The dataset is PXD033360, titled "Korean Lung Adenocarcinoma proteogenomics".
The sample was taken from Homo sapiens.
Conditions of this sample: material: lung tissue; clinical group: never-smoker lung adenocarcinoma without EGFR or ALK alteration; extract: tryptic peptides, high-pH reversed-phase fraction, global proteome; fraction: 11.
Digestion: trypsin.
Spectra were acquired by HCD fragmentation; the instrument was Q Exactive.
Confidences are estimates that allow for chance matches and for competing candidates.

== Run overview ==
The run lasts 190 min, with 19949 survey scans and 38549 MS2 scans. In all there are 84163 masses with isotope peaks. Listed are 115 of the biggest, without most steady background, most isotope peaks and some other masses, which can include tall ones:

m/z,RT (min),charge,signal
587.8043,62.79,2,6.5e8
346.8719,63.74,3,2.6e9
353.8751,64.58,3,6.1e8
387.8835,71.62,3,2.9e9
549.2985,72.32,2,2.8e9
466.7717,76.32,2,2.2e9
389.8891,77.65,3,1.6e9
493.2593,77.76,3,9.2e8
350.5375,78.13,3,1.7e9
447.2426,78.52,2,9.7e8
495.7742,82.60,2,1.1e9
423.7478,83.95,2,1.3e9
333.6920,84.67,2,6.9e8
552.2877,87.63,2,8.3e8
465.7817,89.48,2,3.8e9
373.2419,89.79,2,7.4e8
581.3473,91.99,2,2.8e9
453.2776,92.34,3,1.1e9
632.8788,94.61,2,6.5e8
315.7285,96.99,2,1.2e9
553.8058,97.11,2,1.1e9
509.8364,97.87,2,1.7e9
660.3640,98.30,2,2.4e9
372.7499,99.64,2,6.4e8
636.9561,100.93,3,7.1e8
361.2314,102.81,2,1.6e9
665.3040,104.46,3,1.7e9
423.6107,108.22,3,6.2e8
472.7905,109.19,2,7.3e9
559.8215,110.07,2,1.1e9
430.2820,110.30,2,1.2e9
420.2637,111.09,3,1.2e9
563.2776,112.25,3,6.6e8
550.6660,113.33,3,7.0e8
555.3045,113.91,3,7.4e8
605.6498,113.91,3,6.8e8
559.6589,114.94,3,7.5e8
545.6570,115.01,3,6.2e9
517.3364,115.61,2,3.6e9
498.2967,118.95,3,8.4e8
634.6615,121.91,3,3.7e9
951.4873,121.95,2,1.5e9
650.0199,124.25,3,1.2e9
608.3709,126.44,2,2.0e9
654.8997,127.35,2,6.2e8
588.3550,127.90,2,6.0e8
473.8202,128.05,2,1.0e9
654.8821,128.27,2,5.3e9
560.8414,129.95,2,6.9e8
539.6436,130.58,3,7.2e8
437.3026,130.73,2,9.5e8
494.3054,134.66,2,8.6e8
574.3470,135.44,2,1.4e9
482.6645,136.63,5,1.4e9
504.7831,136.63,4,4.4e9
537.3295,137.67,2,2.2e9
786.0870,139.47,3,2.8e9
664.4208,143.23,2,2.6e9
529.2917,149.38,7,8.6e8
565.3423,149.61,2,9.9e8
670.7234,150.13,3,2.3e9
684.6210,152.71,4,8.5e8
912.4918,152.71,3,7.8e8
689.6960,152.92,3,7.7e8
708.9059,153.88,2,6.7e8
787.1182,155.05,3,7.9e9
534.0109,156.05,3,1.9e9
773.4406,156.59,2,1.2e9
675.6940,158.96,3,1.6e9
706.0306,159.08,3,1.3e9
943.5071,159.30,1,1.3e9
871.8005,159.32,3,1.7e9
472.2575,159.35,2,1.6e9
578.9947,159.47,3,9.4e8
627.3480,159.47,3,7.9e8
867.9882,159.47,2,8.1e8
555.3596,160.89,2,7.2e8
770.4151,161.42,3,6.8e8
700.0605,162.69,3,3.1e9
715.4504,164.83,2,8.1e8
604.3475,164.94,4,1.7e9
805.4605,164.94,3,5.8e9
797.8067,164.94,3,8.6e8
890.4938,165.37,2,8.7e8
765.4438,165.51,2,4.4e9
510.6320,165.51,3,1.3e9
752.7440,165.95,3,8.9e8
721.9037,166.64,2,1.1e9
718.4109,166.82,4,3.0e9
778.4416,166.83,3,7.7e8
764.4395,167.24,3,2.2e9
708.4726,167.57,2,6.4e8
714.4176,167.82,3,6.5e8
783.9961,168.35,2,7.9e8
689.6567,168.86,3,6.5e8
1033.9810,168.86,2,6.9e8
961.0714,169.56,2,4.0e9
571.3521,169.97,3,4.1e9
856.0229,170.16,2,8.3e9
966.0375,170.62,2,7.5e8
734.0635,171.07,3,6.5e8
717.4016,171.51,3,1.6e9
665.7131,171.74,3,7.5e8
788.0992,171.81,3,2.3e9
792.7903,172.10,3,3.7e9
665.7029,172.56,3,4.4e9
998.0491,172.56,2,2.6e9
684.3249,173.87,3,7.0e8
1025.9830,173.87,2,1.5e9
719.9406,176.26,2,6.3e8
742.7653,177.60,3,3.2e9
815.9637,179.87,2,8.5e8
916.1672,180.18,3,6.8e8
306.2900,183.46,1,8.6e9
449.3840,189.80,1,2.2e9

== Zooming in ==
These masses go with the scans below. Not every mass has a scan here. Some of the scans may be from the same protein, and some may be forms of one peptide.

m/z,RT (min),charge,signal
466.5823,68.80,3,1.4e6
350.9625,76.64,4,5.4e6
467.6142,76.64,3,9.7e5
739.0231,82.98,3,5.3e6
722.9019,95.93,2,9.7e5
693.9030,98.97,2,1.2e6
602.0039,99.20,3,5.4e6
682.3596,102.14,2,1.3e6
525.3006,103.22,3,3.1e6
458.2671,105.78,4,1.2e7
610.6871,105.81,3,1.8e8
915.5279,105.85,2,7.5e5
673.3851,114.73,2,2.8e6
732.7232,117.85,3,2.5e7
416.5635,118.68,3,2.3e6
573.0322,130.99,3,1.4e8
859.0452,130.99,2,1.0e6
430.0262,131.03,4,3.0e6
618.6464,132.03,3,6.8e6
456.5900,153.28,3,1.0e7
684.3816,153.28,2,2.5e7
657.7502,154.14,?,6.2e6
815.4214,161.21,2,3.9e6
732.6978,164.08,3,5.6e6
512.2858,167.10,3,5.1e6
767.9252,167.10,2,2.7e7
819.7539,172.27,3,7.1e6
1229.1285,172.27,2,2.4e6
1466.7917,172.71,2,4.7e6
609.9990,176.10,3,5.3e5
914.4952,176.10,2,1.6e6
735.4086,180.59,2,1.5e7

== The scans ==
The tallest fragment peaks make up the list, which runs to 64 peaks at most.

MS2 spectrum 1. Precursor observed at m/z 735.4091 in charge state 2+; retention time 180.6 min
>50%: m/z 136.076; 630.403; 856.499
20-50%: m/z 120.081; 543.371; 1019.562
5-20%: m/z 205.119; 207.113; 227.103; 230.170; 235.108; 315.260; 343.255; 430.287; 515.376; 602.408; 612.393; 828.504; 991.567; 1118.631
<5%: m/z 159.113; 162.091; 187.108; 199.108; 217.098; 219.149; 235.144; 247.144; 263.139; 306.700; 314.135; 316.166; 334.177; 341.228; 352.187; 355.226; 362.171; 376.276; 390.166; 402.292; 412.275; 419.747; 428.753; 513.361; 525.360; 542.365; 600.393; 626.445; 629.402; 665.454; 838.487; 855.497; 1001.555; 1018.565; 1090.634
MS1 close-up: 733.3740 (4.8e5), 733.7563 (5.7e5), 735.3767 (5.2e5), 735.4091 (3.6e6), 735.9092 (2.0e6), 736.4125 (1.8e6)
First choice: [+229.1629]-ISLSPEYVFSV
Certainty: very high
Source protein: Collagen alpha-3(VI) chain (COL6A3, P12111)
Peak labels: 205.12 -> y2 | 352.19 -> y3 | 343.26 -> b1 | 430.29 -> b2 | 543.37 -> b3 | 630.40 -> b4 | 856.50 -> b6 | 1019.56 -> b7 | 1118.63 -> b8 | 187.11 -> y2-H2O | 334.18 -> y3-H2O | 412.28 -> b2-H2O | 525.36 -> b3-H2O | 612.39 -> b4-H2O | 838.49 -> b6-H2O | 1001.56 -> b7-H2O | 315.26 -> a1 | 402.29 -> a2 | 515.38 -> a3 | 602.41 -> a4 | 828.50 -> a6 | 991.57 -> a7 | 1090.63 -> a8 | 199.11 -> internal PE-CO | 207.11 -> internal FS-CO | 217.10 -> internal FS-H2O | 219.15 -> internal VF-CO | 227.10 -> internal PE | 235.11 -> internal FS | 235.14 -> internal YV-CO | 247.14 -> internal VF | 263.14 -> internal YV | 314.14 -> internal SPE | 390.17 -> internal PEY | 120.08 -> F immonium | 136.08 -> Y immonium | 230.17 -> intact tag

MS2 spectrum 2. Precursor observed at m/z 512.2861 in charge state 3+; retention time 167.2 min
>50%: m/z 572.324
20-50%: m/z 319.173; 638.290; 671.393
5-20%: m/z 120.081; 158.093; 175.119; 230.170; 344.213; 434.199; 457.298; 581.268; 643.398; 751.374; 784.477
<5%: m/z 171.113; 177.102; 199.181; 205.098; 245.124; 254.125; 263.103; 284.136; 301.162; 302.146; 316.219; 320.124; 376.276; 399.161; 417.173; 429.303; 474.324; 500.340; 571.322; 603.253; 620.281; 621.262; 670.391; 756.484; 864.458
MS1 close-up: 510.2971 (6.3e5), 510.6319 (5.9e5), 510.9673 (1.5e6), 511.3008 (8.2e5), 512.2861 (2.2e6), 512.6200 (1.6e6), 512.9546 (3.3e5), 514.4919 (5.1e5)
First choice: [+229.1629]-NLDVILGFDGSR
Certainty: very high
Source protein: Collagen alpha-3(VI) chain (COL6A3, P12111)
Peak labels: 175.12 -> y1 | 319.17 -> y3 | 434.20 -> y4 | 581.27 -> y5 | 638.29 -> y6 | 751.37 -> y7 | 864.46 -> y8 | 344.21 -> b1 | 457.30 -> b2 | 572.32 -> b3 | 671.39 -> b4 | 784.48 -> b5 | 158.09 -> y1-NH3 | 245.12 -> y2-NH3 | 301.16 -> y3-H2O | 302.15 -> y3-NH3 | 417.17 -> y4-NH3 | 620.28 -> y6-H2O | 621.26 -> y6-NH3 | 316.22 -> a1 | 429.30 -> a2 | 643.40 -> a4 | 756.48 -> a5 | 171.11 -> internal LG | 177.10 -> internal GF-CO | 205.10 -> internal GF | 263.10 -> internal FD | 320.12 -> internal GFD | 120.08 -> F immonium | 230.17 -> intact tag

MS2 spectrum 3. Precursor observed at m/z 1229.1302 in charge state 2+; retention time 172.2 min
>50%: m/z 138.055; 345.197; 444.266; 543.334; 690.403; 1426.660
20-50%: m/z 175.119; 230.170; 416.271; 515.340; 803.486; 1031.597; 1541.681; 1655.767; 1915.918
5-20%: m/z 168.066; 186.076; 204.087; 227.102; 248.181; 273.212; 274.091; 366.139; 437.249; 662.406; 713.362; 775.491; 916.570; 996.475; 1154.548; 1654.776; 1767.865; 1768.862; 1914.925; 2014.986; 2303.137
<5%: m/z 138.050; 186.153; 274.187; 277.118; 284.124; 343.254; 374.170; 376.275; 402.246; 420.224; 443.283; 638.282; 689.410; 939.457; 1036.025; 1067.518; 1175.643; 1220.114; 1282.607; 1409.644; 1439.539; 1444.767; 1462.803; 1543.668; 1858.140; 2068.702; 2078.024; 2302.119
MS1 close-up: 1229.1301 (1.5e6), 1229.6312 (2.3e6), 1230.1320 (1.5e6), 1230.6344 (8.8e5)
First choice: [+229.1629]-DVVFLIDGSQSAGPEFQ[+0.9840]YVR
Certainty: very high
Source protein: Collagen alpha-3(VI) chain (COL6A3, P12111)
Peak labels: 175.12 -> y1 | 274.19 -> y2 | 437.25 -> y3 | 713.36 -> y5 | 939.46 -> y7 | 996.48 -> y8 | 1067.52 -> y9 | 1154.55 -> y10 | 1282.61 -> y11 | 1426.66 -> y13 | 1541.68 -> y14 | 1654.78 -> y15 | 1767.87 -> y16 | 1914.93 -> y17 | 345.20 -> b1 | 444.27 -> b2 | 543.33 -> b3 | 690.40 -> b4 | 803.49 -> b5 | 916.57 -> b6 | 1031.60 -> b7 | 1175.64 -> b9 | 420.22 -> y3-NH3 | 1409.64 -> y13-NH3 | 416.27 -> a2 | 515.34 -> a3 | 662.41 -> a4 | 775.49 -> a5 | 1220.11 -> prec-H2O 2+ | 227.10 -> internal PE | 277.12 -> internal EF | 284.12 -> internal GPE | 374.17 -> internal PEF | 230.17 -> intact tag | 1655.77 -> y15 M+1 | 1768.86 -> y16 M+1 | 1915.92 -> y17 M+1

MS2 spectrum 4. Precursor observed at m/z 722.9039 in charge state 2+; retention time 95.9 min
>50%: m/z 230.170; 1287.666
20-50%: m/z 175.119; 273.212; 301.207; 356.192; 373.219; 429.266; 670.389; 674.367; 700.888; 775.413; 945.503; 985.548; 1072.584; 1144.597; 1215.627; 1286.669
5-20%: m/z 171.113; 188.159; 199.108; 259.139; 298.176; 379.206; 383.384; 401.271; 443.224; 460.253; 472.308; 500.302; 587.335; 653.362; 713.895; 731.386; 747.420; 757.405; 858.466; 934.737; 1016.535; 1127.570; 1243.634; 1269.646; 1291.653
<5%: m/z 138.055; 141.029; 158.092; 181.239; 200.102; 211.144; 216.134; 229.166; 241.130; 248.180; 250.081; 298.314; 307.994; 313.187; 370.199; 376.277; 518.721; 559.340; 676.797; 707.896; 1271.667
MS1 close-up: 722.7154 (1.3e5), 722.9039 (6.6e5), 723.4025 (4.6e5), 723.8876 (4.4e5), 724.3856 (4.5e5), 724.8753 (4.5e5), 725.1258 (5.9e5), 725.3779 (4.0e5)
First choice: [+229.1629]-AQASSTPLSPTR
Certainty: very high
Source protein: Prelamin-A/C (LMNA, P02545)
Peak labels: 175.12 -> y1 | 373.22 -> y3 | 460.25 -> y4 | 670.39 -> y6 | 858.47 -> y8 | 945.50 -> y9 | 1016.54 -> y10 | 1144.60 -> y11 | 301.21 -> b1 | 429.27 -> b2 | 500.30 -> b3 | 587.34 -> b4 | 674.37 -> b5 | 775.41 -> b6 | 985.55 -> b8 | 1072.58 -> b9 | 158.09 -> y1-NH3 | 259.14 -> y2-NH3 | 356.19 -> y3-NH3 | 443.22 -> y4-NH3 | 653.36 -> y6-NH3 | 1127.57 -> y11-NH3 | 757.41 -> b6-H2O | 273.21 -> a1 | 401.27 -> a2 | 472.31 -> a3 | 559.34 -> a4 | 747.42 -> a6 | 713.90 -> prec-H2O 2+ | 171.11 -> internal TP-CO | 199.11 -> internal TP | 200.10 -> internal QA | 211.14 -> internal PL | 298.18 -> internal PLS | 230.17 -> intact tag

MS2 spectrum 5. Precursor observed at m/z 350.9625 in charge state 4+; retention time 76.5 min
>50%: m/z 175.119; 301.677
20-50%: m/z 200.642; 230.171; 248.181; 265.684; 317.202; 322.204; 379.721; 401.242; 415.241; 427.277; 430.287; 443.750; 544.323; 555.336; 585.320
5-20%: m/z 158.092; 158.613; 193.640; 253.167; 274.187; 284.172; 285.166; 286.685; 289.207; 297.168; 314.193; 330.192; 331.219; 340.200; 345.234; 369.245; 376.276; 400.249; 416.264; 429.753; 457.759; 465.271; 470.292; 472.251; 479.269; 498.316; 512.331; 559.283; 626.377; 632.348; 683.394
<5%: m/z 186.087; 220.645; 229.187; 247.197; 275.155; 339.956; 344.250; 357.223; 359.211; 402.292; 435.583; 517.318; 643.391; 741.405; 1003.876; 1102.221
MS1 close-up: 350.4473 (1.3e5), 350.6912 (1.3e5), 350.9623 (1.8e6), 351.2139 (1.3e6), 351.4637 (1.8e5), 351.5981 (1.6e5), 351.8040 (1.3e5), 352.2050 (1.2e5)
First choice: [+229.1629]-RTDVGAGALRR
Certainty: very high
Source protein: TP53-binding protein 1 (TP53BP1, Q12888)
Peak labels: 175.12 -> y1 | 331.22 -> y2 | 286.69 -> y5 2+ | 322.20 -> y6 2+ | 400.25 -> y8 2+ | 457.76 -> y9 2+ | 193.64 -> b1 2+ | 301.68 -> b3 2+ | 379.72 -> b5 2+ | 415.24 -> b6 2+ | 443.75 -> b7 2+ | 479.27 -> b8 2+ | 158.09 -> y1-NH3 | 314.19 -> y2-NH3 | 427.28 -> y3-NH3 | 498.32 -> y4-NH3 | 555.34 -> y5-NH3 | 626.38 -> y6-NH3 | 470.29 -> b2-NH3 | 585.32 -> b3-NH3 | 741.41 -> b5-NH3 | 186.09 -> internal GAG | 230.17 -> intact tag

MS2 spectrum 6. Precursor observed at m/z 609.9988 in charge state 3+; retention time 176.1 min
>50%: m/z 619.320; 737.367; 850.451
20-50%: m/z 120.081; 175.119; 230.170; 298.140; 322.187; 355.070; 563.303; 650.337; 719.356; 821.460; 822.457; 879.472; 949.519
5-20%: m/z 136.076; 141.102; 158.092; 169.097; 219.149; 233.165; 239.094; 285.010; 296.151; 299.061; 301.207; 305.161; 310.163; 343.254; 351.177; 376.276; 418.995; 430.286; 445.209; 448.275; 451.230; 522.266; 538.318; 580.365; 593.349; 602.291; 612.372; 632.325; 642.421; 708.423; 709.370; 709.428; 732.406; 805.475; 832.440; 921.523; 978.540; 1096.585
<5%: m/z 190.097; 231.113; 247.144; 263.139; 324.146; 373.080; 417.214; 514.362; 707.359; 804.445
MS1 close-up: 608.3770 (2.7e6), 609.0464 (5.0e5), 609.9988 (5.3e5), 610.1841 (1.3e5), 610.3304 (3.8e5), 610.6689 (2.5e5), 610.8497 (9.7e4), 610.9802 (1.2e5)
First choice: [+229.1629]-AFDSSLVFIPAEFR
Certainty: very high
Source protein: Collagen alpha-3(VI) chain (COL6A3, P12111)
Peak labels: 175.12 -> y1 | 322.19 -> y2 | 451.23 -> y3 | 522.27 -> y4 | 619.32 -> y5 | 310.16 -> y5 2+ | 732.41 -> y6 | 879.47 -> y7 | 978.54 -> y8 | 301.21 -> b1 | 448.28 -> b2 | 563.30 -> b3 | 650.34 -> b4 | 737.37 -> b5 | 850.45 -> b6 | 949.52 -> b7 | 1096.59 -> b8 | 158.09 -> y1-NH3 | 305.16 -> y2-NH3 | 602.29 -> y5-NH3 | 632.33 -> b4-H2O | 719.36 -> b5-H2O | 832.44 -> b6-H2O | 709.37 -> a5 | 822.46 -> a6 | 921.52 -> a7 | 141.10 -> internal PA-CO | 169.10 -> internal PA | 219.15 -> internal VF-CO | 247.14 -> internal VF | 298.14 -> internal PAE | 445.21 -> internal PAEF | 120.08 -> F immonium | 230.17 -> intact tag

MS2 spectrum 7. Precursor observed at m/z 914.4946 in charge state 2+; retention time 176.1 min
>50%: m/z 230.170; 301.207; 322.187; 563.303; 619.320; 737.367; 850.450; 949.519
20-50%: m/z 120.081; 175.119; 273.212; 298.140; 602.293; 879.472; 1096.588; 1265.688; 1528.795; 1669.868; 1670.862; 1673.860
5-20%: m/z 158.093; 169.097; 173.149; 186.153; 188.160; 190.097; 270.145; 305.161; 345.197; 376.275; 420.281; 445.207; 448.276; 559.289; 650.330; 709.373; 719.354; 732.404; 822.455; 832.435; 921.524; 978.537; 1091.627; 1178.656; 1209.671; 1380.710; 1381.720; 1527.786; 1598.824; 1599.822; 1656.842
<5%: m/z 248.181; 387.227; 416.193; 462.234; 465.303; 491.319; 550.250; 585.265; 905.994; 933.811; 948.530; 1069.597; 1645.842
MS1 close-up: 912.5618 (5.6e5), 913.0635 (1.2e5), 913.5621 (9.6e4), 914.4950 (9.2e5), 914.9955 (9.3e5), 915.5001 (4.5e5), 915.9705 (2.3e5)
The same neutral mass as scan 6, in a different charge state and at about the same time. Shared peaks include scan 6's b7, b8, y1, y2, y5, y6, y7 and y8.
First choice: [+229.1629]-AFDSSLVFIPAEFR
Certainty: very high
Source protein: Collagen alpha-3(VI) chain (COL6A3, P12111)
Peak labels: 175.12 -> y1 | 322.19 -> y2 | 619.32 -> y5 | 732.40 -> y6 | 879.47 -> y7 | 978.54 -> y8 | 1091.63 -> y9 | 1178.66 -> y10 | 1265.69 -> y11 | 1380.71 -> y12 | 1527.79 -> y13 | 301.21 -> b1 | 448.28 -> b2 | 563.30 -> b3 | 650.33 -> b4 | 737.37 -> b5 | 850.45 -> b6 | 949.52 -> b7 | 1096.59 -> b8 | 1209.67 -> b9 | 158.09 -> y1-NH3 | 305.16 -> y2-NH3 | 602.29 -> y5-NH3 | 719.35 -> b5-H2O | 832.44 -> b6-H2O | 273.21 -> a1 | 420.28 -> a2 | 709.37 -> a5 | 822.46 -> a6 | 921.52 -> a7 | 169.10 -> internal PA | 298.14 -> internal PAE | 387.23 -> internal SSLV | 445.21 -> internal PAEF | 120.08 -> F immonium | 230.17 -> intact tag | 1381.72 -> y12 M+1 | 1528.80 -> y13 M+1

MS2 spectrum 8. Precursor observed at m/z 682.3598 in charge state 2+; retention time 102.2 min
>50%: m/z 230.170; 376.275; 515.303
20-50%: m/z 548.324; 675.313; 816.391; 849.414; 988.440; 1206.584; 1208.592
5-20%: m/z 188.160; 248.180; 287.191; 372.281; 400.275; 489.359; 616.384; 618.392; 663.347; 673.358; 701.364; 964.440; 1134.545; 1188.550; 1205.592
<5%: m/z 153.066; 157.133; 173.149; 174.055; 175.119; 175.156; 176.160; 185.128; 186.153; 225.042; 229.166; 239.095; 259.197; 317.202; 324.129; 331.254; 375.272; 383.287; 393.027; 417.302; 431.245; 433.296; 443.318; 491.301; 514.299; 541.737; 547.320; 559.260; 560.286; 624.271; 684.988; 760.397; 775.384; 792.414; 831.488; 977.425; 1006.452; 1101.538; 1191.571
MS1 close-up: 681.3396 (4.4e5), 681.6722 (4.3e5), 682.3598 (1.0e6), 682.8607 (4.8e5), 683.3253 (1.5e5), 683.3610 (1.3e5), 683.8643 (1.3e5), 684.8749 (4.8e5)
First choice: [+229.1629]-GLDGEDGDK[+229.1629]
Certainty: very high
Source protein: Collagen alpha-3(VI) chain (COL6A3, P12111)
Peak labels: 376.28 -> y1 | 491.30 -> y2 | 548.32 -> y3 | 663.35 -> y4 | 849.41 -> y6 | 964.44 -> y7 | 287.19 -> b1 | 400.28 -> b2 | 515.30 -> b3 | 701.36 -> b5 | 816.39 -> b6 | 988.44 -> b8 | 259.20 -> a1 | 372.28 -> a2 | 673.36 -> prec-H2O 2+ | 230.17 -> intact tag

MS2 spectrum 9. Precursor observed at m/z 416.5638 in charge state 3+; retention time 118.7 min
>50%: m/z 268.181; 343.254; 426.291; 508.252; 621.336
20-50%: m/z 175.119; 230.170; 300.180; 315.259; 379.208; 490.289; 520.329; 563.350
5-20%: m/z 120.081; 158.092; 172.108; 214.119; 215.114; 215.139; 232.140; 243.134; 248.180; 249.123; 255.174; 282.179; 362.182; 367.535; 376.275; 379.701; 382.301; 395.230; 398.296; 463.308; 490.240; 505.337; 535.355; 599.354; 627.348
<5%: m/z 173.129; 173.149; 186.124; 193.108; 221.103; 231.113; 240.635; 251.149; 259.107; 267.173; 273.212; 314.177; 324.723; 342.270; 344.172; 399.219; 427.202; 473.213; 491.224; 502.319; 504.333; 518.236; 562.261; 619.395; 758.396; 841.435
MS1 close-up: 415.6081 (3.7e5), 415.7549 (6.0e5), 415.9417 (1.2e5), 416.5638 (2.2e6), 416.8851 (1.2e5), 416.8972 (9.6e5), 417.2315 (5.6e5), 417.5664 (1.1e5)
First choice: [+229.1629]-LM[+15.9949]HLEFGR
Certainty: very high
Source protein: Collagen alpha-3(VI) chain (COL6A3, P12111)
Peak labels: 175.12 -> y1 | 232.14 -> y2 | 379.21 -> y3 | 508.25 -> y4 | 621.34 -> y5 | 758.40 -> y6 | 379.70 -> y6 2+ | 343.25 -> b1 | 490.29 -> b2 | 627.35 -> b3 | 314.18 -> b3 2+ | 158.09 -> y1-NH3 | 215.11 -> y2-NH3 | 362.18 -> y3-NH3 | 490.24 -> y4-H2O | 491.22 -> y4-NH3 | 841.44 -> y7-CH4SO | 426.29 -> b2-CH4SO | 563.35 -> b3-CH4SO | 315.26 -> a1 | 599.35 -> a3 | 395.23 -> prec-CH4SO 3+ | 215.14 -> internal LE-CO | 243.13 -> internal LE | 251.15 -> internal HL | 120.08 -> F immonium | 230.17 -> intact tag

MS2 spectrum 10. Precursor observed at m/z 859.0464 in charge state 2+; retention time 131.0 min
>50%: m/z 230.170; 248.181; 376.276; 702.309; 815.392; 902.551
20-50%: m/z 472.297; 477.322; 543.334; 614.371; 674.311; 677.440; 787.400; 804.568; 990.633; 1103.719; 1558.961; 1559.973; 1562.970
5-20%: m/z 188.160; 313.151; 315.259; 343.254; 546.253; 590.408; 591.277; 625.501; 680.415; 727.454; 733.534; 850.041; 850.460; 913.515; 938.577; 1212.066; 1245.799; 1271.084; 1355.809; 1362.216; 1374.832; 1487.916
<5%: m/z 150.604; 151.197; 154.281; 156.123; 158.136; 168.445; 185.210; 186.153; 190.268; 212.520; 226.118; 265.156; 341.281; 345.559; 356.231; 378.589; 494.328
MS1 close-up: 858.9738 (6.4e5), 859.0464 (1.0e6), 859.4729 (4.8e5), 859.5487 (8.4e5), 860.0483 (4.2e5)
First choice: [+229.1629]-LEAALGEAK[+229.1629]K[+229.1629]
Certainty: very high
Source protein: Prelamin-A/C (LMNA, P02545)
Peak labels: 376.28 -> y1 | 733.53 -> y2 | 804.57 -> y3 | 990.63 -> y5 | 1103.72 -> y6 | 1245.80 -> y8 | 1374.83 -> y9 | 343.25 -> b1 | 472.30 -> b2 | 543.33 -> b3 | 614.37 -> b4 | 727.45 -> b5 | 913.52 -> b7 | 315.26 -> a1 | 850.04 -> prec-H2O 2+ | 230.17 -> intact tag

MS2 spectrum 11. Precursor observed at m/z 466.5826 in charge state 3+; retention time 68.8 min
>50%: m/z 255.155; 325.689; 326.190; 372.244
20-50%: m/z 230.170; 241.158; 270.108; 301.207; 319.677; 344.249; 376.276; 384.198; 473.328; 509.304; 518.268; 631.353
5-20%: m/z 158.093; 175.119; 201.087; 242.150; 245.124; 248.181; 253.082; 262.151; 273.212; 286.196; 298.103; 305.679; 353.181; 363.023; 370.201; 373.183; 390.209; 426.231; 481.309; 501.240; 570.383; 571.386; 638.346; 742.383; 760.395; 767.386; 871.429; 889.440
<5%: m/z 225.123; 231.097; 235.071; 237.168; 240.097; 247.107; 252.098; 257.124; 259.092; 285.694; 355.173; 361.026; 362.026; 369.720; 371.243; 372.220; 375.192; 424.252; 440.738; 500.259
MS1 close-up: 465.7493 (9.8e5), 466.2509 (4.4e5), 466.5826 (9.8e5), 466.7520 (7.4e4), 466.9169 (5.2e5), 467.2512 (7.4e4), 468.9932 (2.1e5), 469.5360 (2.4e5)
First choice: [+229.1629]-AAHEELQQSR
Certainty: very high
Source protein: Prelamin-A/C (LMNA, P02545)
Peak labels: 175.12 -> y1 | 262.15 -> y2 | 390.21 -> y3 | 518.27 -> y4 | 631.35 -> y5 | 760.40 -> y6 | 889.44 -> y7 | 301.21 -> b1 | 372.24 -> b2 | 509.30 -> b3 | 255.16 -> b3 2+ | 638.35 -> b4 | 319.68 -> b4 2+ | 767.39 -> b5 | 384.20 -> b5 2+ | 440.74 -> b6 2+ | 158.09 -> y1-NH3 | 245.12 -> y2-NH3 | 373.18 -> y3-NH3 | 500.26 -> y4-H2O | 501.24 -> y4-NH3 | 742.38 -> y6-H2O | 871.43 -> y7-H2O | 375.19 -> b5-H2O 2+ | 273.21 -> a1 | 344.25 -> a2 | 481.31 -> a3 | 231.10 -> internal EE-CO | 242.15 -> internal LQ | 257.12 -> internal QQ | 259.09 -> internal EE | 230.17 -> intact tag

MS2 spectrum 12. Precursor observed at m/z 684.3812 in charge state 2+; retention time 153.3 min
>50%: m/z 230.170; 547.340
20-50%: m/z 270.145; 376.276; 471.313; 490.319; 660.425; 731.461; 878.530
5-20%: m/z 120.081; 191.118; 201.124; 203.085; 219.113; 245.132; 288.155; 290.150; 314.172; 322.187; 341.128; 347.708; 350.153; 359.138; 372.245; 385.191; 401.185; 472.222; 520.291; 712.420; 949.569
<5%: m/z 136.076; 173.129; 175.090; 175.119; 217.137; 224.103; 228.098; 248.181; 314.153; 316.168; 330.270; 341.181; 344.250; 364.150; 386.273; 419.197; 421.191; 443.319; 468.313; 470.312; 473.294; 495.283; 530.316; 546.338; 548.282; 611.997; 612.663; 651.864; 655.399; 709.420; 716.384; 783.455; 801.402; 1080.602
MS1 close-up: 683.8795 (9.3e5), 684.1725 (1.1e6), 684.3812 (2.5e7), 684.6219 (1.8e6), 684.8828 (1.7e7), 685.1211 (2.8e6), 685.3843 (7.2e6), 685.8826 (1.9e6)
First choice: SSIMAFAIGNK[+229.1629]
Certainty: very high
Source protein: Collagen alpha-3(VI) chain (COL6A3, P12111)
Peak labels: 376.28 -> y1 | 490.32 -> y2 | 547.34 -> y3 | 660.43 -> y4 | 731.46 -> y5 | 878.53 -> y6 | 949.57 -> y7 | 1080.60 -> y8 | 288.16 -> b3 | 419.20 -> b4 | 473.29 -> y2-NH3 | 530.32 -> y3-NH3 | 270.15 -> b3-H2O | 401.19 -> b4-H2O | 472.22 -> b5-H2O | 173.13 -> internal SI-CO | 175.09 -> internal MA-CO | 191.12 -> internal AF-CO | 201.12 -> internal SI | 203.09 -> internal MA | 217.14 -> internal IM-CO | 219.11 -> internal AF | 245.13 -> internal IM | 290.15 -> internal AFA | 316.17 -> internal IMA | 350.15 -> internal MAF | 421.19 -> internal MAFA | 120.08 -> F immonium | 230.17 -> intact tag

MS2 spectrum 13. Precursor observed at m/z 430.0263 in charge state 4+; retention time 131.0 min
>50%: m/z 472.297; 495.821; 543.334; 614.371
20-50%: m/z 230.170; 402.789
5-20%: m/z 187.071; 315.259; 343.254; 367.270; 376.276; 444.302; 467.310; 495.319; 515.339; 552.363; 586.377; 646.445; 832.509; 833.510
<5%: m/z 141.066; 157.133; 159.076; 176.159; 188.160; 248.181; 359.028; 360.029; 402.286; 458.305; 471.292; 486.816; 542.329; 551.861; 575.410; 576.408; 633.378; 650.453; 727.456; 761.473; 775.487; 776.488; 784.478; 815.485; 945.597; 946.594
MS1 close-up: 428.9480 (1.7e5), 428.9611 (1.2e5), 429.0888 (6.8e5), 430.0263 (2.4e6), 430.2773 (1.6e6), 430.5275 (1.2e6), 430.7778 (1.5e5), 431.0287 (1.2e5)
Same neutral mass as scan 10, in a different charge state and at about the same time. Shared peaks include that scan's b1, b2, b3, b4, b5 and y1.
First choice: [+229.1629]-LEAALGEAK[+229.1629]K[+229.1629]
Certainty: very high
Source protein: Prelamin-A/C (LMNA, P02545)
Peak labels: 376.28 -> y1 | 367.27 -> y2 2+ | 402.79 -> y3 2+ | 467.31 -> y4 2+ | 495.82 -> y5 2+ | 552.36 -> y6 2+ | 343.25 -> b1 | 472.30 -> b2 | 543.33 -> b3 | 614.37 -> b4 | 727.46 -> b5 | 784.48 -> b6 | 458.31 -> y4-H2O 2+ | 486.82 -> y5-H2O 2+ | 315.26 -> a1 | 444.30 -> a2 | 515.34 -> a3 | 586.38 -> a4 | 159.08 -> internal GE-CO | 187.07 -> internal GE | 230.17 -> intact tag

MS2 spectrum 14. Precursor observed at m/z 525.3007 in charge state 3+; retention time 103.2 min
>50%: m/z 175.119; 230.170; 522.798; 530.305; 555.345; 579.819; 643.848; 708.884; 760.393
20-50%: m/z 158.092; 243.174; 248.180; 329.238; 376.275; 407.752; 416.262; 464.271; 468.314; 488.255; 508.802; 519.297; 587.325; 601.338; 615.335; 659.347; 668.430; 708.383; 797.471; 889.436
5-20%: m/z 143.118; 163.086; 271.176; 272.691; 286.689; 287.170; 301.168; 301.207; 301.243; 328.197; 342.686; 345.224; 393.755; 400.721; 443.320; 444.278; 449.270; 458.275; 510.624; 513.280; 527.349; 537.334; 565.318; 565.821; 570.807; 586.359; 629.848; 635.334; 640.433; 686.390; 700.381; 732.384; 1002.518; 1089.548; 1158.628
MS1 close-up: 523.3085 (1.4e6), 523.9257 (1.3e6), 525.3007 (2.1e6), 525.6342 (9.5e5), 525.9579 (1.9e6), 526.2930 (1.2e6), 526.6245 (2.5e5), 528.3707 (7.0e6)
First choice: [+229.1629]-VRSLETENAGLR
Certainty: very high
Source protein: Prelamin-A/C (LMNA, P02545)
Peak labels: 175.12 -> y1 | 345.22 -> y3 | 416.26 -> y4 | 530.31 -> y5 | 659.35 -> y6 | 760.39 -> y7 | 889.44 -> y8 | 1002.52 -> y9 | 1089.55 -> y10 | 329.24 -> b1 | 243.17 -> b2 2+ | 286.69 -> b3 2+ | 407.75 -> b5 2+ | 458.28 -> b6 2+ | 522.80 -> b7 2+ | 1158.63 -> b8 | 579.82 -> b8 2+ | 615.34 -> b9 2+ | 643.85 -> b10 2+ | 158.09 -> y1-NH3 | 271.18 -> y2-NH3 | 328.20 -> y3-NH3 | 513.28 -> y5-NH3 | 468.31 -> b2-NH3 | 555.35 -> b3-NH3 | 668.43 -> b4-NH3 | 797.47 -> b5-NH3 | 449.27 -> b6-H2O 2+ | 570.81 -> b8-H2O 2+ | 635.33 -> b10-NH3 2+ | 301.24 -> a1 | 519.30 -> prec-H2O 3+ | 230.17 -> intact tag

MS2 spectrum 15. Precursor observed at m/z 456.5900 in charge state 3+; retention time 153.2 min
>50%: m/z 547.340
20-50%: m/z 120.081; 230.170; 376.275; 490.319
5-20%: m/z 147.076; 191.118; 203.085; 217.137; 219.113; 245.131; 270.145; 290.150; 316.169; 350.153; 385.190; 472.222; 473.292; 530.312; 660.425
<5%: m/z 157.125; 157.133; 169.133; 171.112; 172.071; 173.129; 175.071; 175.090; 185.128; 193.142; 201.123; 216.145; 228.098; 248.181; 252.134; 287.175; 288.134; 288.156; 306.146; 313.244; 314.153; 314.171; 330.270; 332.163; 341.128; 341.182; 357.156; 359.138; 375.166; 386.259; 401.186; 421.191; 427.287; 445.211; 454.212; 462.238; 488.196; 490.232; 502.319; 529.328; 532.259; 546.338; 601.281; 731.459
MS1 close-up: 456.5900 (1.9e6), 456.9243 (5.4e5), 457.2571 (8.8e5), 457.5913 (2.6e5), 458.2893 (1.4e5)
The same neutral mass as scan 12, at another charge and at about the same time. Recurring here: scan 12's b3, y1, y2, y3, y4 and y5.
First choice: SSIMAFAIGNK[+229.1629]
Certainty: very high
Source protein: Collagen alpha-3(VI) chain (COL6A3, P12111)
Peak labels: 376.28 -> y1 | 490.32 -> y2 | 547.34 -> y3 | 660.43 -> y4 | 731.46 -> y5 | 175.07 -> b2 | 288.16 -> b3 | 490.23 -> b5 | 473.29 -> y2-NH3 | 529.33 -> y3-H2O | 530.31 -> y3-NH3 | 270.15 -> b3-H2O | 401.19 -> b4-H2O | 472.22 -> b5-H2O | 147.08 -> a2 | 462.24 -> a5 | 157.13 -> internal AI-CO | 171.11 -> internal IG | 172.07 -> internal GN | 173.13 -> internal SI-CO | 175.09 -> internal MA-CO | 185.13 -> internal AI | 191.12 -> internal AF-CO | 201.12 -> internal SI | 203.09 -> internal MA | 217.14 -> internal IM-CO | 219.11 -> internal AF | 245.13 -> internal IM | 290.15 -> internal AFA | 314.15 -> internal SIM-H2O | 316.17 -> internal IMA | 332.16 -> internal SIM | 350.15 -> internal MAF | 421.19 -> internal MAFA | 120.08 -> F immonium | 230.17 -> intact tag

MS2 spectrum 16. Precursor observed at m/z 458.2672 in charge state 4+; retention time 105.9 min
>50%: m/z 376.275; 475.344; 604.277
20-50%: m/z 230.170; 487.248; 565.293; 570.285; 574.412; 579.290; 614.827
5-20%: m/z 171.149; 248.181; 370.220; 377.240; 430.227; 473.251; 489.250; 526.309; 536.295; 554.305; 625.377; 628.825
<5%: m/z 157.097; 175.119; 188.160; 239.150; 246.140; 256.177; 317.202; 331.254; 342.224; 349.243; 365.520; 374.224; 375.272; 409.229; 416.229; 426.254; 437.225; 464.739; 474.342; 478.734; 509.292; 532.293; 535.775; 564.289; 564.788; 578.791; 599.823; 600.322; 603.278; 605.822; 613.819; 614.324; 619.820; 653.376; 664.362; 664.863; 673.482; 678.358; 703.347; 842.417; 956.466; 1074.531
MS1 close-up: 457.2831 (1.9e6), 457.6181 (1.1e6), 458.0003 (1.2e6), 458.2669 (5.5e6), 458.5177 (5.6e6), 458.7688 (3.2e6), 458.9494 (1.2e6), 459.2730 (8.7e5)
First choice: [+229.1629]-SGDDVRNPSVVVK[+229.1629]
Certainty: very high
Source protein: Collagen alpha-3(VI) chain (COL6A3, P12111)
Peak labels: 376.28 -> y1 | 475.34 -> y2 | 574.41 -> y3 | 673.48 -> y4 | 317.20 -> b1 | 374.22 -> b2 | 489.25 -> b3 | 604.28 -> b4 | 703.35 -> b5 | 430.23 -> b6 2+ | 487.25 -> b7 2+ | 535.78 -> b8 2+ | 579.29 -> b9 2+ | 628.83 -> b10 2+ | 678.36 -> b11 2+ | 842.42 -> b6-NH3 | 956.47 -> b7-NH3 | 478.73 -> b7-NH3 2+ | 570.29 -> b9-H2O 2+ | 619.82 -> b10-H2O 2+ | 256.18 -> internal VR | 370.22 -> internal VRN | 230.17 -> intact tag

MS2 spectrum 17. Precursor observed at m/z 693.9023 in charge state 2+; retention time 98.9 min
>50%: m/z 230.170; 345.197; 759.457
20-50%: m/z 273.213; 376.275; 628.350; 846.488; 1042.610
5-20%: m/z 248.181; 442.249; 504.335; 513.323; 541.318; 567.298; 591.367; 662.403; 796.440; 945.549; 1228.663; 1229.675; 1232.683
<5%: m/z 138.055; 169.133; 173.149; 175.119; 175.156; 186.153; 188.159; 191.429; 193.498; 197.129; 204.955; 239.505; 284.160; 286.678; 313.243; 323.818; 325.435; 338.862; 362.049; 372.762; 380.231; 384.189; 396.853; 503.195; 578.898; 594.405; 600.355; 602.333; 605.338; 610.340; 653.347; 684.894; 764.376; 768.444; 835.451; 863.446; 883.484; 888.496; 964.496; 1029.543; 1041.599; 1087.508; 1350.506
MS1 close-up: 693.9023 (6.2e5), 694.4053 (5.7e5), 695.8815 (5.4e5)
First choice: [+229.1629]-DPVSPASQK[+229.1629]
Certainty: very high
Source protein: TP53-binding protein 1 (TP53BP1, Q12888)
Peak labels: 376.28 -> y1 | 504.34 -> y2 | 591.37 -> y3 | 662.40 -> y4 | 759.46 -> y5 | 380.23 -> y5 2+ | 846.49 -> y6 | 945.55 -> y7 | 1042.61 -> y8 | 345.20 -> b1 | 442.25 -> b2 | 541.32 -> b3 | 628.35 -> b4 | 796.44 -> b6 | 610.34 -> b4-H2O | 513.32 -> a3 | 600.36 -> a4 | 768.44 -> a6 | 684.89 -> prec-H2O 2+ | 169.13 -> internal PV-CO | 197.13 -> internal PV | 284.16 -> internal PVS | 384.19 -> internal PASQ | 230.17 -> intact tag

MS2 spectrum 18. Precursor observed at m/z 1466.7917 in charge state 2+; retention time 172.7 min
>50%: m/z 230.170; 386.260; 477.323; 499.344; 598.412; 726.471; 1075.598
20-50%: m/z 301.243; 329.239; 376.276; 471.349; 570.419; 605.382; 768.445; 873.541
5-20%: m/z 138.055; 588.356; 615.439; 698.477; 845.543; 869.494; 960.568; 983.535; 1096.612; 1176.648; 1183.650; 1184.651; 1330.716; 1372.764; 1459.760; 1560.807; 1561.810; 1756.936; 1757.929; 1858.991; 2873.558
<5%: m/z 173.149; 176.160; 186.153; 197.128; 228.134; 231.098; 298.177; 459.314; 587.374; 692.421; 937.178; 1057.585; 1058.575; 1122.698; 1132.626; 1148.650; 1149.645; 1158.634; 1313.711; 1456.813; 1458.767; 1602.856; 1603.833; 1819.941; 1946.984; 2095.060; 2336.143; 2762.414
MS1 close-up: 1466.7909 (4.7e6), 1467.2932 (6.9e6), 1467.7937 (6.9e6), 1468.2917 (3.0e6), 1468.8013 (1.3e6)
First choice: [+229.1629]-VGLVQFSDTPVTEFSLNTYQTK[+229.1629]
Certainty: very high
Source protein: Collagen alpha-3(VI) chain (COL6A3, P12111)
Peak labels: 376.28 -> y1 | 477.32 -> y2 | 605.38 -> y3 | 768.45 -> y4 | 869.49 -> y5 | 983.54 -> y6 | 1096.61 -> y7 | 1183.65 -> y8 | 1330.72 -> y9 | 1459.76 -> y10 | 1560.81 -> y11 | 1756.94 -> y13 | 329.24 -> b1 | 386.26 -> b2 | 499.34 -> b3 | 598.41 -> b4 | 726.47 -> b5 | 873.54 -> b6 | 960.57 -> b7 | 1075.60 -> b8 | 1176.65 -> b9 | 1372.76 -> b11 | 1602.86 -> b13 | 459.31 -> y2-H2O | 587.37 -> y3-H2O | 588.36 -> y3-NH3 | 1057.59 -> b8-H2O | 1058.58 -> b8-NH3 | 1158.63 -> b9-H2O | 1819.94 -> b15-NH3 | 301.24 -> a1 | 471.35 -> a3 | 570.42 -> a4 | 698.48 -> a5 | 845.54 -> a6 | 1148.65 -> a9 | 197.13 -> internal PV | 228.13 -> internal VQ | 231.10 -> internal TE | 298.18 -> internal TPV | 230.17 -> intact tag | 1149.65 -> a9 M+1 | 1184.65 -> y8 M+1 | 1561.81 -> y11 M+1 | 1757.93 -> y13 M+1

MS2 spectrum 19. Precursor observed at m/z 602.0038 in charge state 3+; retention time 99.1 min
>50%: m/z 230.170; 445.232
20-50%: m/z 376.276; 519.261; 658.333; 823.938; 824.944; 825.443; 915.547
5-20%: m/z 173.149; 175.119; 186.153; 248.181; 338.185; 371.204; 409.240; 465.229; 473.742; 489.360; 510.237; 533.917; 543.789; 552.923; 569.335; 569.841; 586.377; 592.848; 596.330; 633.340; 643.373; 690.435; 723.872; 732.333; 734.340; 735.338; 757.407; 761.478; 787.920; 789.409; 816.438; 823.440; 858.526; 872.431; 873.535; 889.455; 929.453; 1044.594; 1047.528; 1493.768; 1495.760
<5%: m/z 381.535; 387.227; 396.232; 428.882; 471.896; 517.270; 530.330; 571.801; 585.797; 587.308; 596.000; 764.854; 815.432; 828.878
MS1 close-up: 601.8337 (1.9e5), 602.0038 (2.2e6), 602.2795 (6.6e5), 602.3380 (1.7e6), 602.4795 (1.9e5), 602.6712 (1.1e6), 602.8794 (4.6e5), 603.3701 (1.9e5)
First choice: [+229.1629]-SSDRVDGPASNLK[+229.1629]
Certainty: very high
Source protein: Collagen alpha-3(VI) chain (COL6A3, P12111)
Peak labels: 376.28 -> y1 | 489.36 -> y2 | 690.44 -> y4 | 761.48 -> y5 | 858.53 -> y6 | 915.55 -> y7 | 643.37 -> y10 2+ | 519.26 -> b3 | 338.19 -> b4 2+ | 889.46 -> b6 | 445.23 -> b6 2+ | 473.74 -> b7 2+ | 586.38 -> y3-NH3 | 757.41 -> b5-NH3 | 872.43 -> b6-NH3 | 929.45 -> b7-NH3 | 465.23 -> b7-NH3 2+ | 596.00 -> prec-H2O 3+ | 596.33 -> prec-NH3 3+ | 371.20 -> internal DRV | 230.17 -> intact tag

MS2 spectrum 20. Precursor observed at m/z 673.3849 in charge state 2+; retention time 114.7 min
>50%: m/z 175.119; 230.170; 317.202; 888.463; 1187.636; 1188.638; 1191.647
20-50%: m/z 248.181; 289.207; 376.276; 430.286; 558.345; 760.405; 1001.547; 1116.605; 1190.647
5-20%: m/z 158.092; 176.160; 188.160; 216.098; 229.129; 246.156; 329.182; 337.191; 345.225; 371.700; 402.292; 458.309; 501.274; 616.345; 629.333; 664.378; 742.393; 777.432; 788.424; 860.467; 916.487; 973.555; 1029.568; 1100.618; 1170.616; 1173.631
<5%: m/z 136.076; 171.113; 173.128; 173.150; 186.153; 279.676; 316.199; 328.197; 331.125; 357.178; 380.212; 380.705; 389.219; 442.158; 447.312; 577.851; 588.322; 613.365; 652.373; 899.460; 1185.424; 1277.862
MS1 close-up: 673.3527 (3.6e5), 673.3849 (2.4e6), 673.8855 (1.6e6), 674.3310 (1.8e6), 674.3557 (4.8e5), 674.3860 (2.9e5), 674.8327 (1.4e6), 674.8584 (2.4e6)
First choice: [+229.1629]-SLQDSQLVAR
Certainty: very high
Source protein: Sphingosine-1-phosphate phosphatase 2 (SGPP2, Q8IWX5)
Peak labels: 175.12 -> y1 | 246.16 -> y2 | 345.23 -> y3 | 458.31 -> y4 | 788.42 -> y7 | 916.49 -> y8 | 1029.57 -> y9 | 317.20 -> b1 | 430.29 -> b2 | 558.35 -> b3 | 760.41 -> b5 | 888.46 -> b6 | 1001.55 -> b7 | 1100.62 -> b8 | 158.09 -> y1-NH3 | 229.13 -> y2-NH3 | 328.20 -> y3-NH3 | 899.46 -> y8-NH3 | 742.39 -> b5-H2O | 289.21 -> a1 | 402.29 -> a2 | 860.47 -> a6 | 973.56 -> a7 | 664.38 -> prec-H2O 2+ | 171.11 -> internal VA | 216.10 -> internal SQ | 329.18 -> internal SQL | 331.13 -> internal QDS | 357.18 -> internal LQD | 230.17 -> intact tag

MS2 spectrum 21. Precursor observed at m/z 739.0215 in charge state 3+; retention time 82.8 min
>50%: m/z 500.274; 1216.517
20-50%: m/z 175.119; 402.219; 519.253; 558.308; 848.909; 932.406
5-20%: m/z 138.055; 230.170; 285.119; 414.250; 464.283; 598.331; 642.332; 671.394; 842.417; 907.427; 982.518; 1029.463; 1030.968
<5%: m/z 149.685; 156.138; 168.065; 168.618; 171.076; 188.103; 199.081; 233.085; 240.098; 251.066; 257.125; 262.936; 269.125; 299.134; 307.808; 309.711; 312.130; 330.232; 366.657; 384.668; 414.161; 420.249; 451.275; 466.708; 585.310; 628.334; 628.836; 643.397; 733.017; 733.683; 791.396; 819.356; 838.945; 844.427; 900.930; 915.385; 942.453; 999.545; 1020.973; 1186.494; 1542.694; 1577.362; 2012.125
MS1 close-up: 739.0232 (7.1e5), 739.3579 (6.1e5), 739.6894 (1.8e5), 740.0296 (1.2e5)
First choice: [+229.1629]-GDVGIRGDP[+15.9949]GNP[+15.9949]GQDSQER
Certainty: moderate
Source protein: Collagen alpha-3(VI) chain (COL6A3, P12111), if the peptide is right
Peak labels: 175.12 -> y1 | 519.25 -> y4 | 819.36 -> y7 | 932.41 -> y8 | 466.71 -> y8 2+ | 1216.52 -> y11 | 907.43 -> y17 2+ | 402.22 -> b2 | 558.31 -> b4 | 671.39 -> b5 | 414.25 -> b6 2+ | 999.55 -> b8 | 500.27 -> b8 2+ | 585.31 -> b10 2+ | 642.33 -> b11 2+ | 791.40 -> b14 2+ | 848.91 -> b15 2+ | 1020.97 -> b18 2+ | 915.39 -> y8-NH3 | 982.52 -> b8-NH3 | 643.40 -> a5 | 733.02 -> prec-H2O 3+ | 171.08 -> internal P[+15.9949]G | 285.12 -> internal P[+15.9949]GN | 299.13 -> internal P[+15.9949]GQ | 414.16 -> internal P[+15.9949]GQD | 230.17 -> intact tag

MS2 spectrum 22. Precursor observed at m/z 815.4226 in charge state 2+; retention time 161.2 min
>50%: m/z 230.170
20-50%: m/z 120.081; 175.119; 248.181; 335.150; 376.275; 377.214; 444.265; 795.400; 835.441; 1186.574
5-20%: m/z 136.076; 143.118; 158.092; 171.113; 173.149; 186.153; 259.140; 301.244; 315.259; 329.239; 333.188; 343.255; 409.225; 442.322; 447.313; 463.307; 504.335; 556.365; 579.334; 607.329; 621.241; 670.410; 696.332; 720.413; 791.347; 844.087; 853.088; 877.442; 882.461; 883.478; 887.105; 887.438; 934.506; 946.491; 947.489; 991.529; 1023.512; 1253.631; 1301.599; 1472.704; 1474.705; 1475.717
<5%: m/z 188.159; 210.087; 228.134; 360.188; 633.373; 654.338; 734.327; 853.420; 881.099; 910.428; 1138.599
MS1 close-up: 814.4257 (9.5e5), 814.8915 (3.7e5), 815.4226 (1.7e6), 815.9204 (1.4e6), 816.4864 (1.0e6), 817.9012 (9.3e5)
First choice: [+229.1629]-VDYLDVGFDTTR
Certainty: very high
Source protein: Collagen alpha-3(VI) chain (COL6A3, P12111)
Peak labels: 175.12 -> y1 | 377.21 -> y3 | 696.33 -> y6 | 795.40 -> y7 | 910.43 -> y8 | 1023.51 -> y9 | 1186.57 -> y10 | 1301.60 -> y11 | 329.24 -> b1 | 444.27 -> b2 | 607.33 -> b3 | 720.41 -> b4 | 835.44 -> b5 | 934.51 -> b6 | 991.53 -> b7 | 1138.60 -> b8 | 1253.63 -> b9 | 158.09 -> y1-NH3 | 259.14 -> y2-NH3 | 360.19 -> y3-NH3 | 301.24 -> a1 | 579.33 -> a3 | 120.08 -> F immonium | 136.08 -> Y immonium | 230.17 -> intact tag

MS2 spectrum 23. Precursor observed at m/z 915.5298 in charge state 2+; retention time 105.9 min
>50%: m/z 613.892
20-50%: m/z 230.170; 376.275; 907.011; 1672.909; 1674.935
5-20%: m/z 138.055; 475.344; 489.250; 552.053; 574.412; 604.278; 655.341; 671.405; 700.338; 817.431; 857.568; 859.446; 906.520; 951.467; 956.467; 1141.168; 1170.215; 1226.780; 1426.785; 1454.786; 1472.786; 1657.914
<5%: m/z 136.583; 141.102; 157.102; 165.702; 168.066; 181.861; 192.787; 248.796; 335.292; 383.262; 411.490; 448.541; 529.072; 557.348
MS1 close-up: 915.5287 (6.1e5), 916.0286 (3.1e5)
Same neutral mass as scan 16, in a different charge state and at about the same time. Recurring here: scan 16's b3, b4, y1, y2 and y3.
First choice: [+229.1629]-SGDDVRNPSVVVK[+229.1629]
Certainty: very high
Source protein: Collagen alpha-3(VI) chain (COL6A3, P12111)
Peak labels: 376.28 -> y1 | 475.34 -> y2 | 574.41 -> y3 | 857.57 -> y6 | 1226.78 -> y9 | 613.89 -> y9 2+ | 671.41 -> y10 2+ | 489.25 -> b3 | 604.28 -> b4 | 859.45 -> b6 | 1454.79 -> b12 | 956.47 -> b7-NH3 | 1426.79 -> a12 | 906.52 -> prec-H2O 2+ | 907.01 -> prec-NH3 2+ | 230.17 -> intact tag

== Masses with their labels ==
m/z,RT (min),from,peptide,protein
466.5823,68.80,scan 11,[+229.1629]-AAHEELQQSR,LMNA
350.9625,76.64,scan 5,[+229.1629]-RTDVGAGALRR,TP53BP1
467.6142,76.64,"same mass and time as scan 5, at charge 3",[+229.1629]-RTDVGAGALRR,TP53BP1
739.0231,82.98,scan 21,[+229.1629]-GDVGIRGDP[+15.9949]GNP[+15.9949]GQDSQER (uncertain),"COL6A3, if the peptide is right"
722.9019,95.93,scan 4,[+229.1629]-AQASSTPLSPTR,LMNA
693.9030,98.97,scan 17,[+229.1629]-DPVSPASQK[+229.1629],TP53BP1
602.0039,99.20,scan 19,[+229.1629]-SSDRVDGPASNLK[+229.1629],COL6A3
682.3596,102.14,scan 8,[+229.1629]-GLDGEDGDK[+229.1629],COL6A3
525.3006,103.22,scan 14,[+229.1629]-VRSLETENAGLR,LMNA
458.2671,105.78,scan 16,[+229.1629]-SGDDVRNPSVVVK[+229.1629],COL6A3
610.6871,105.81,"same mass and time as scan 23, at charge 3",[+229.1629]-SGDDVRNPSVVVK[+229.1629],COL6A3
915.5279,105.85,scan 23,[+229.1629]-SGDDVRNPSVVVK[+229.1629],COL6A3
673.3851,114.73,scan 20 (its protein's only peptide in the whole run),[+229.1629]-SLQDSQLVAR,SGPP2 (rests on one peptide)
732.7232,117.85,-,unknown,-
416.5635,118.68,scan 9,[+229.1629]-LM[+15.9949]HLEFGR,COL6A3
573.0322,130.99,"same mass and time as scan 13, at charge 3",[+229.1629]-LEAALGEAK[+229.1629]K[+229.1629],LMNA
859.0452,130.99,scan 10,[+229.1629]-LEAALGEAK[+229.1629]K[+229.1629],LMNA
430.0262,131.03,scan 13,[+229.1629]-LEAALGEAK[+229.1629]K[+229.1629],LMNA
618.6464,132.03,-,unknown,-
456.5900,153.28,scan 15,SSIMAFAIGNK[+229.1629],COL6A3
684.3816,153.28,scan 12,SSIMAFAIGNK[+229.1629],COL6A3
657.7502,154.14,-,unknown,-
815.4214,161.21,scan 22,[+229.1629]-VDYLDVGFDTTR,COL6A3
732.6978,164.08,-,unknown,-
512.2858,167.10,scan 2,[+229.1629]-NLDVILGFDGSR,COL6A3
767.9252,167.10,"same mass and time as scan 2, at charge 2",[+229.1629]-NLDVILGFDGSR,COL6A3
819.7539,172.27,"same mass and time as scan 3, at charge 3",[+229.1629]-DVVFLIDGSQSAGPEFQ[+0.9840]YVR,COL6A3
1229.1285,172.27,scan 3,[+229.1629]-DVVFLIDGSQSAGPEFQ[+0.9840]YVR,COL6A3
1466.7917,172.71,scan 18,[+229.1629]-VGLVQFSDTPVTEFSLNTYQTK[+229.1629],COL6A3
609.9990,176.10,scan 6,[+229.1629]-AFDSSLVFIPAEFR,COL6A3
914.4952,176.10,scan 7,[+229.1629]-AFDSSLVFIPAEFR,COL6A3
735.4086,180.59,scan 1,[+229.1629]-ISLSPEYVFSV,COL6A3

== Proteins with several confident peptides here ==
- Scans 1, 2, 3, 6, 7, 8, 9, 12, 15, 16, 18, 19, 22 and 23: 11 peptides of Collagen alpha-3(VI) chain (COL6A3, P12111). These scans cover residues 575-585, 596-609, 678-699, 952-964, 1144-1156, 1233-1252, 1259-1270, 1381-1391, 1836-1847, 1991-1998 and 2113-2121 of its 3177 residues. Scan 21 may belong here too.
- Scans 4, 10, 11, 13 and 14: 4 peptides of Prelamin-A/C (LMNA, P02545). These scans cover residues 14-25, 49-60, 172-181 and 287-296 of its 664 residues.
- Scans 5 and 17: 2 peptides of TP53-binding protein 1 (TP53BP1, Q12888). These scans cover residues 1098-1106 and 1449-1459 of its 1972 residues.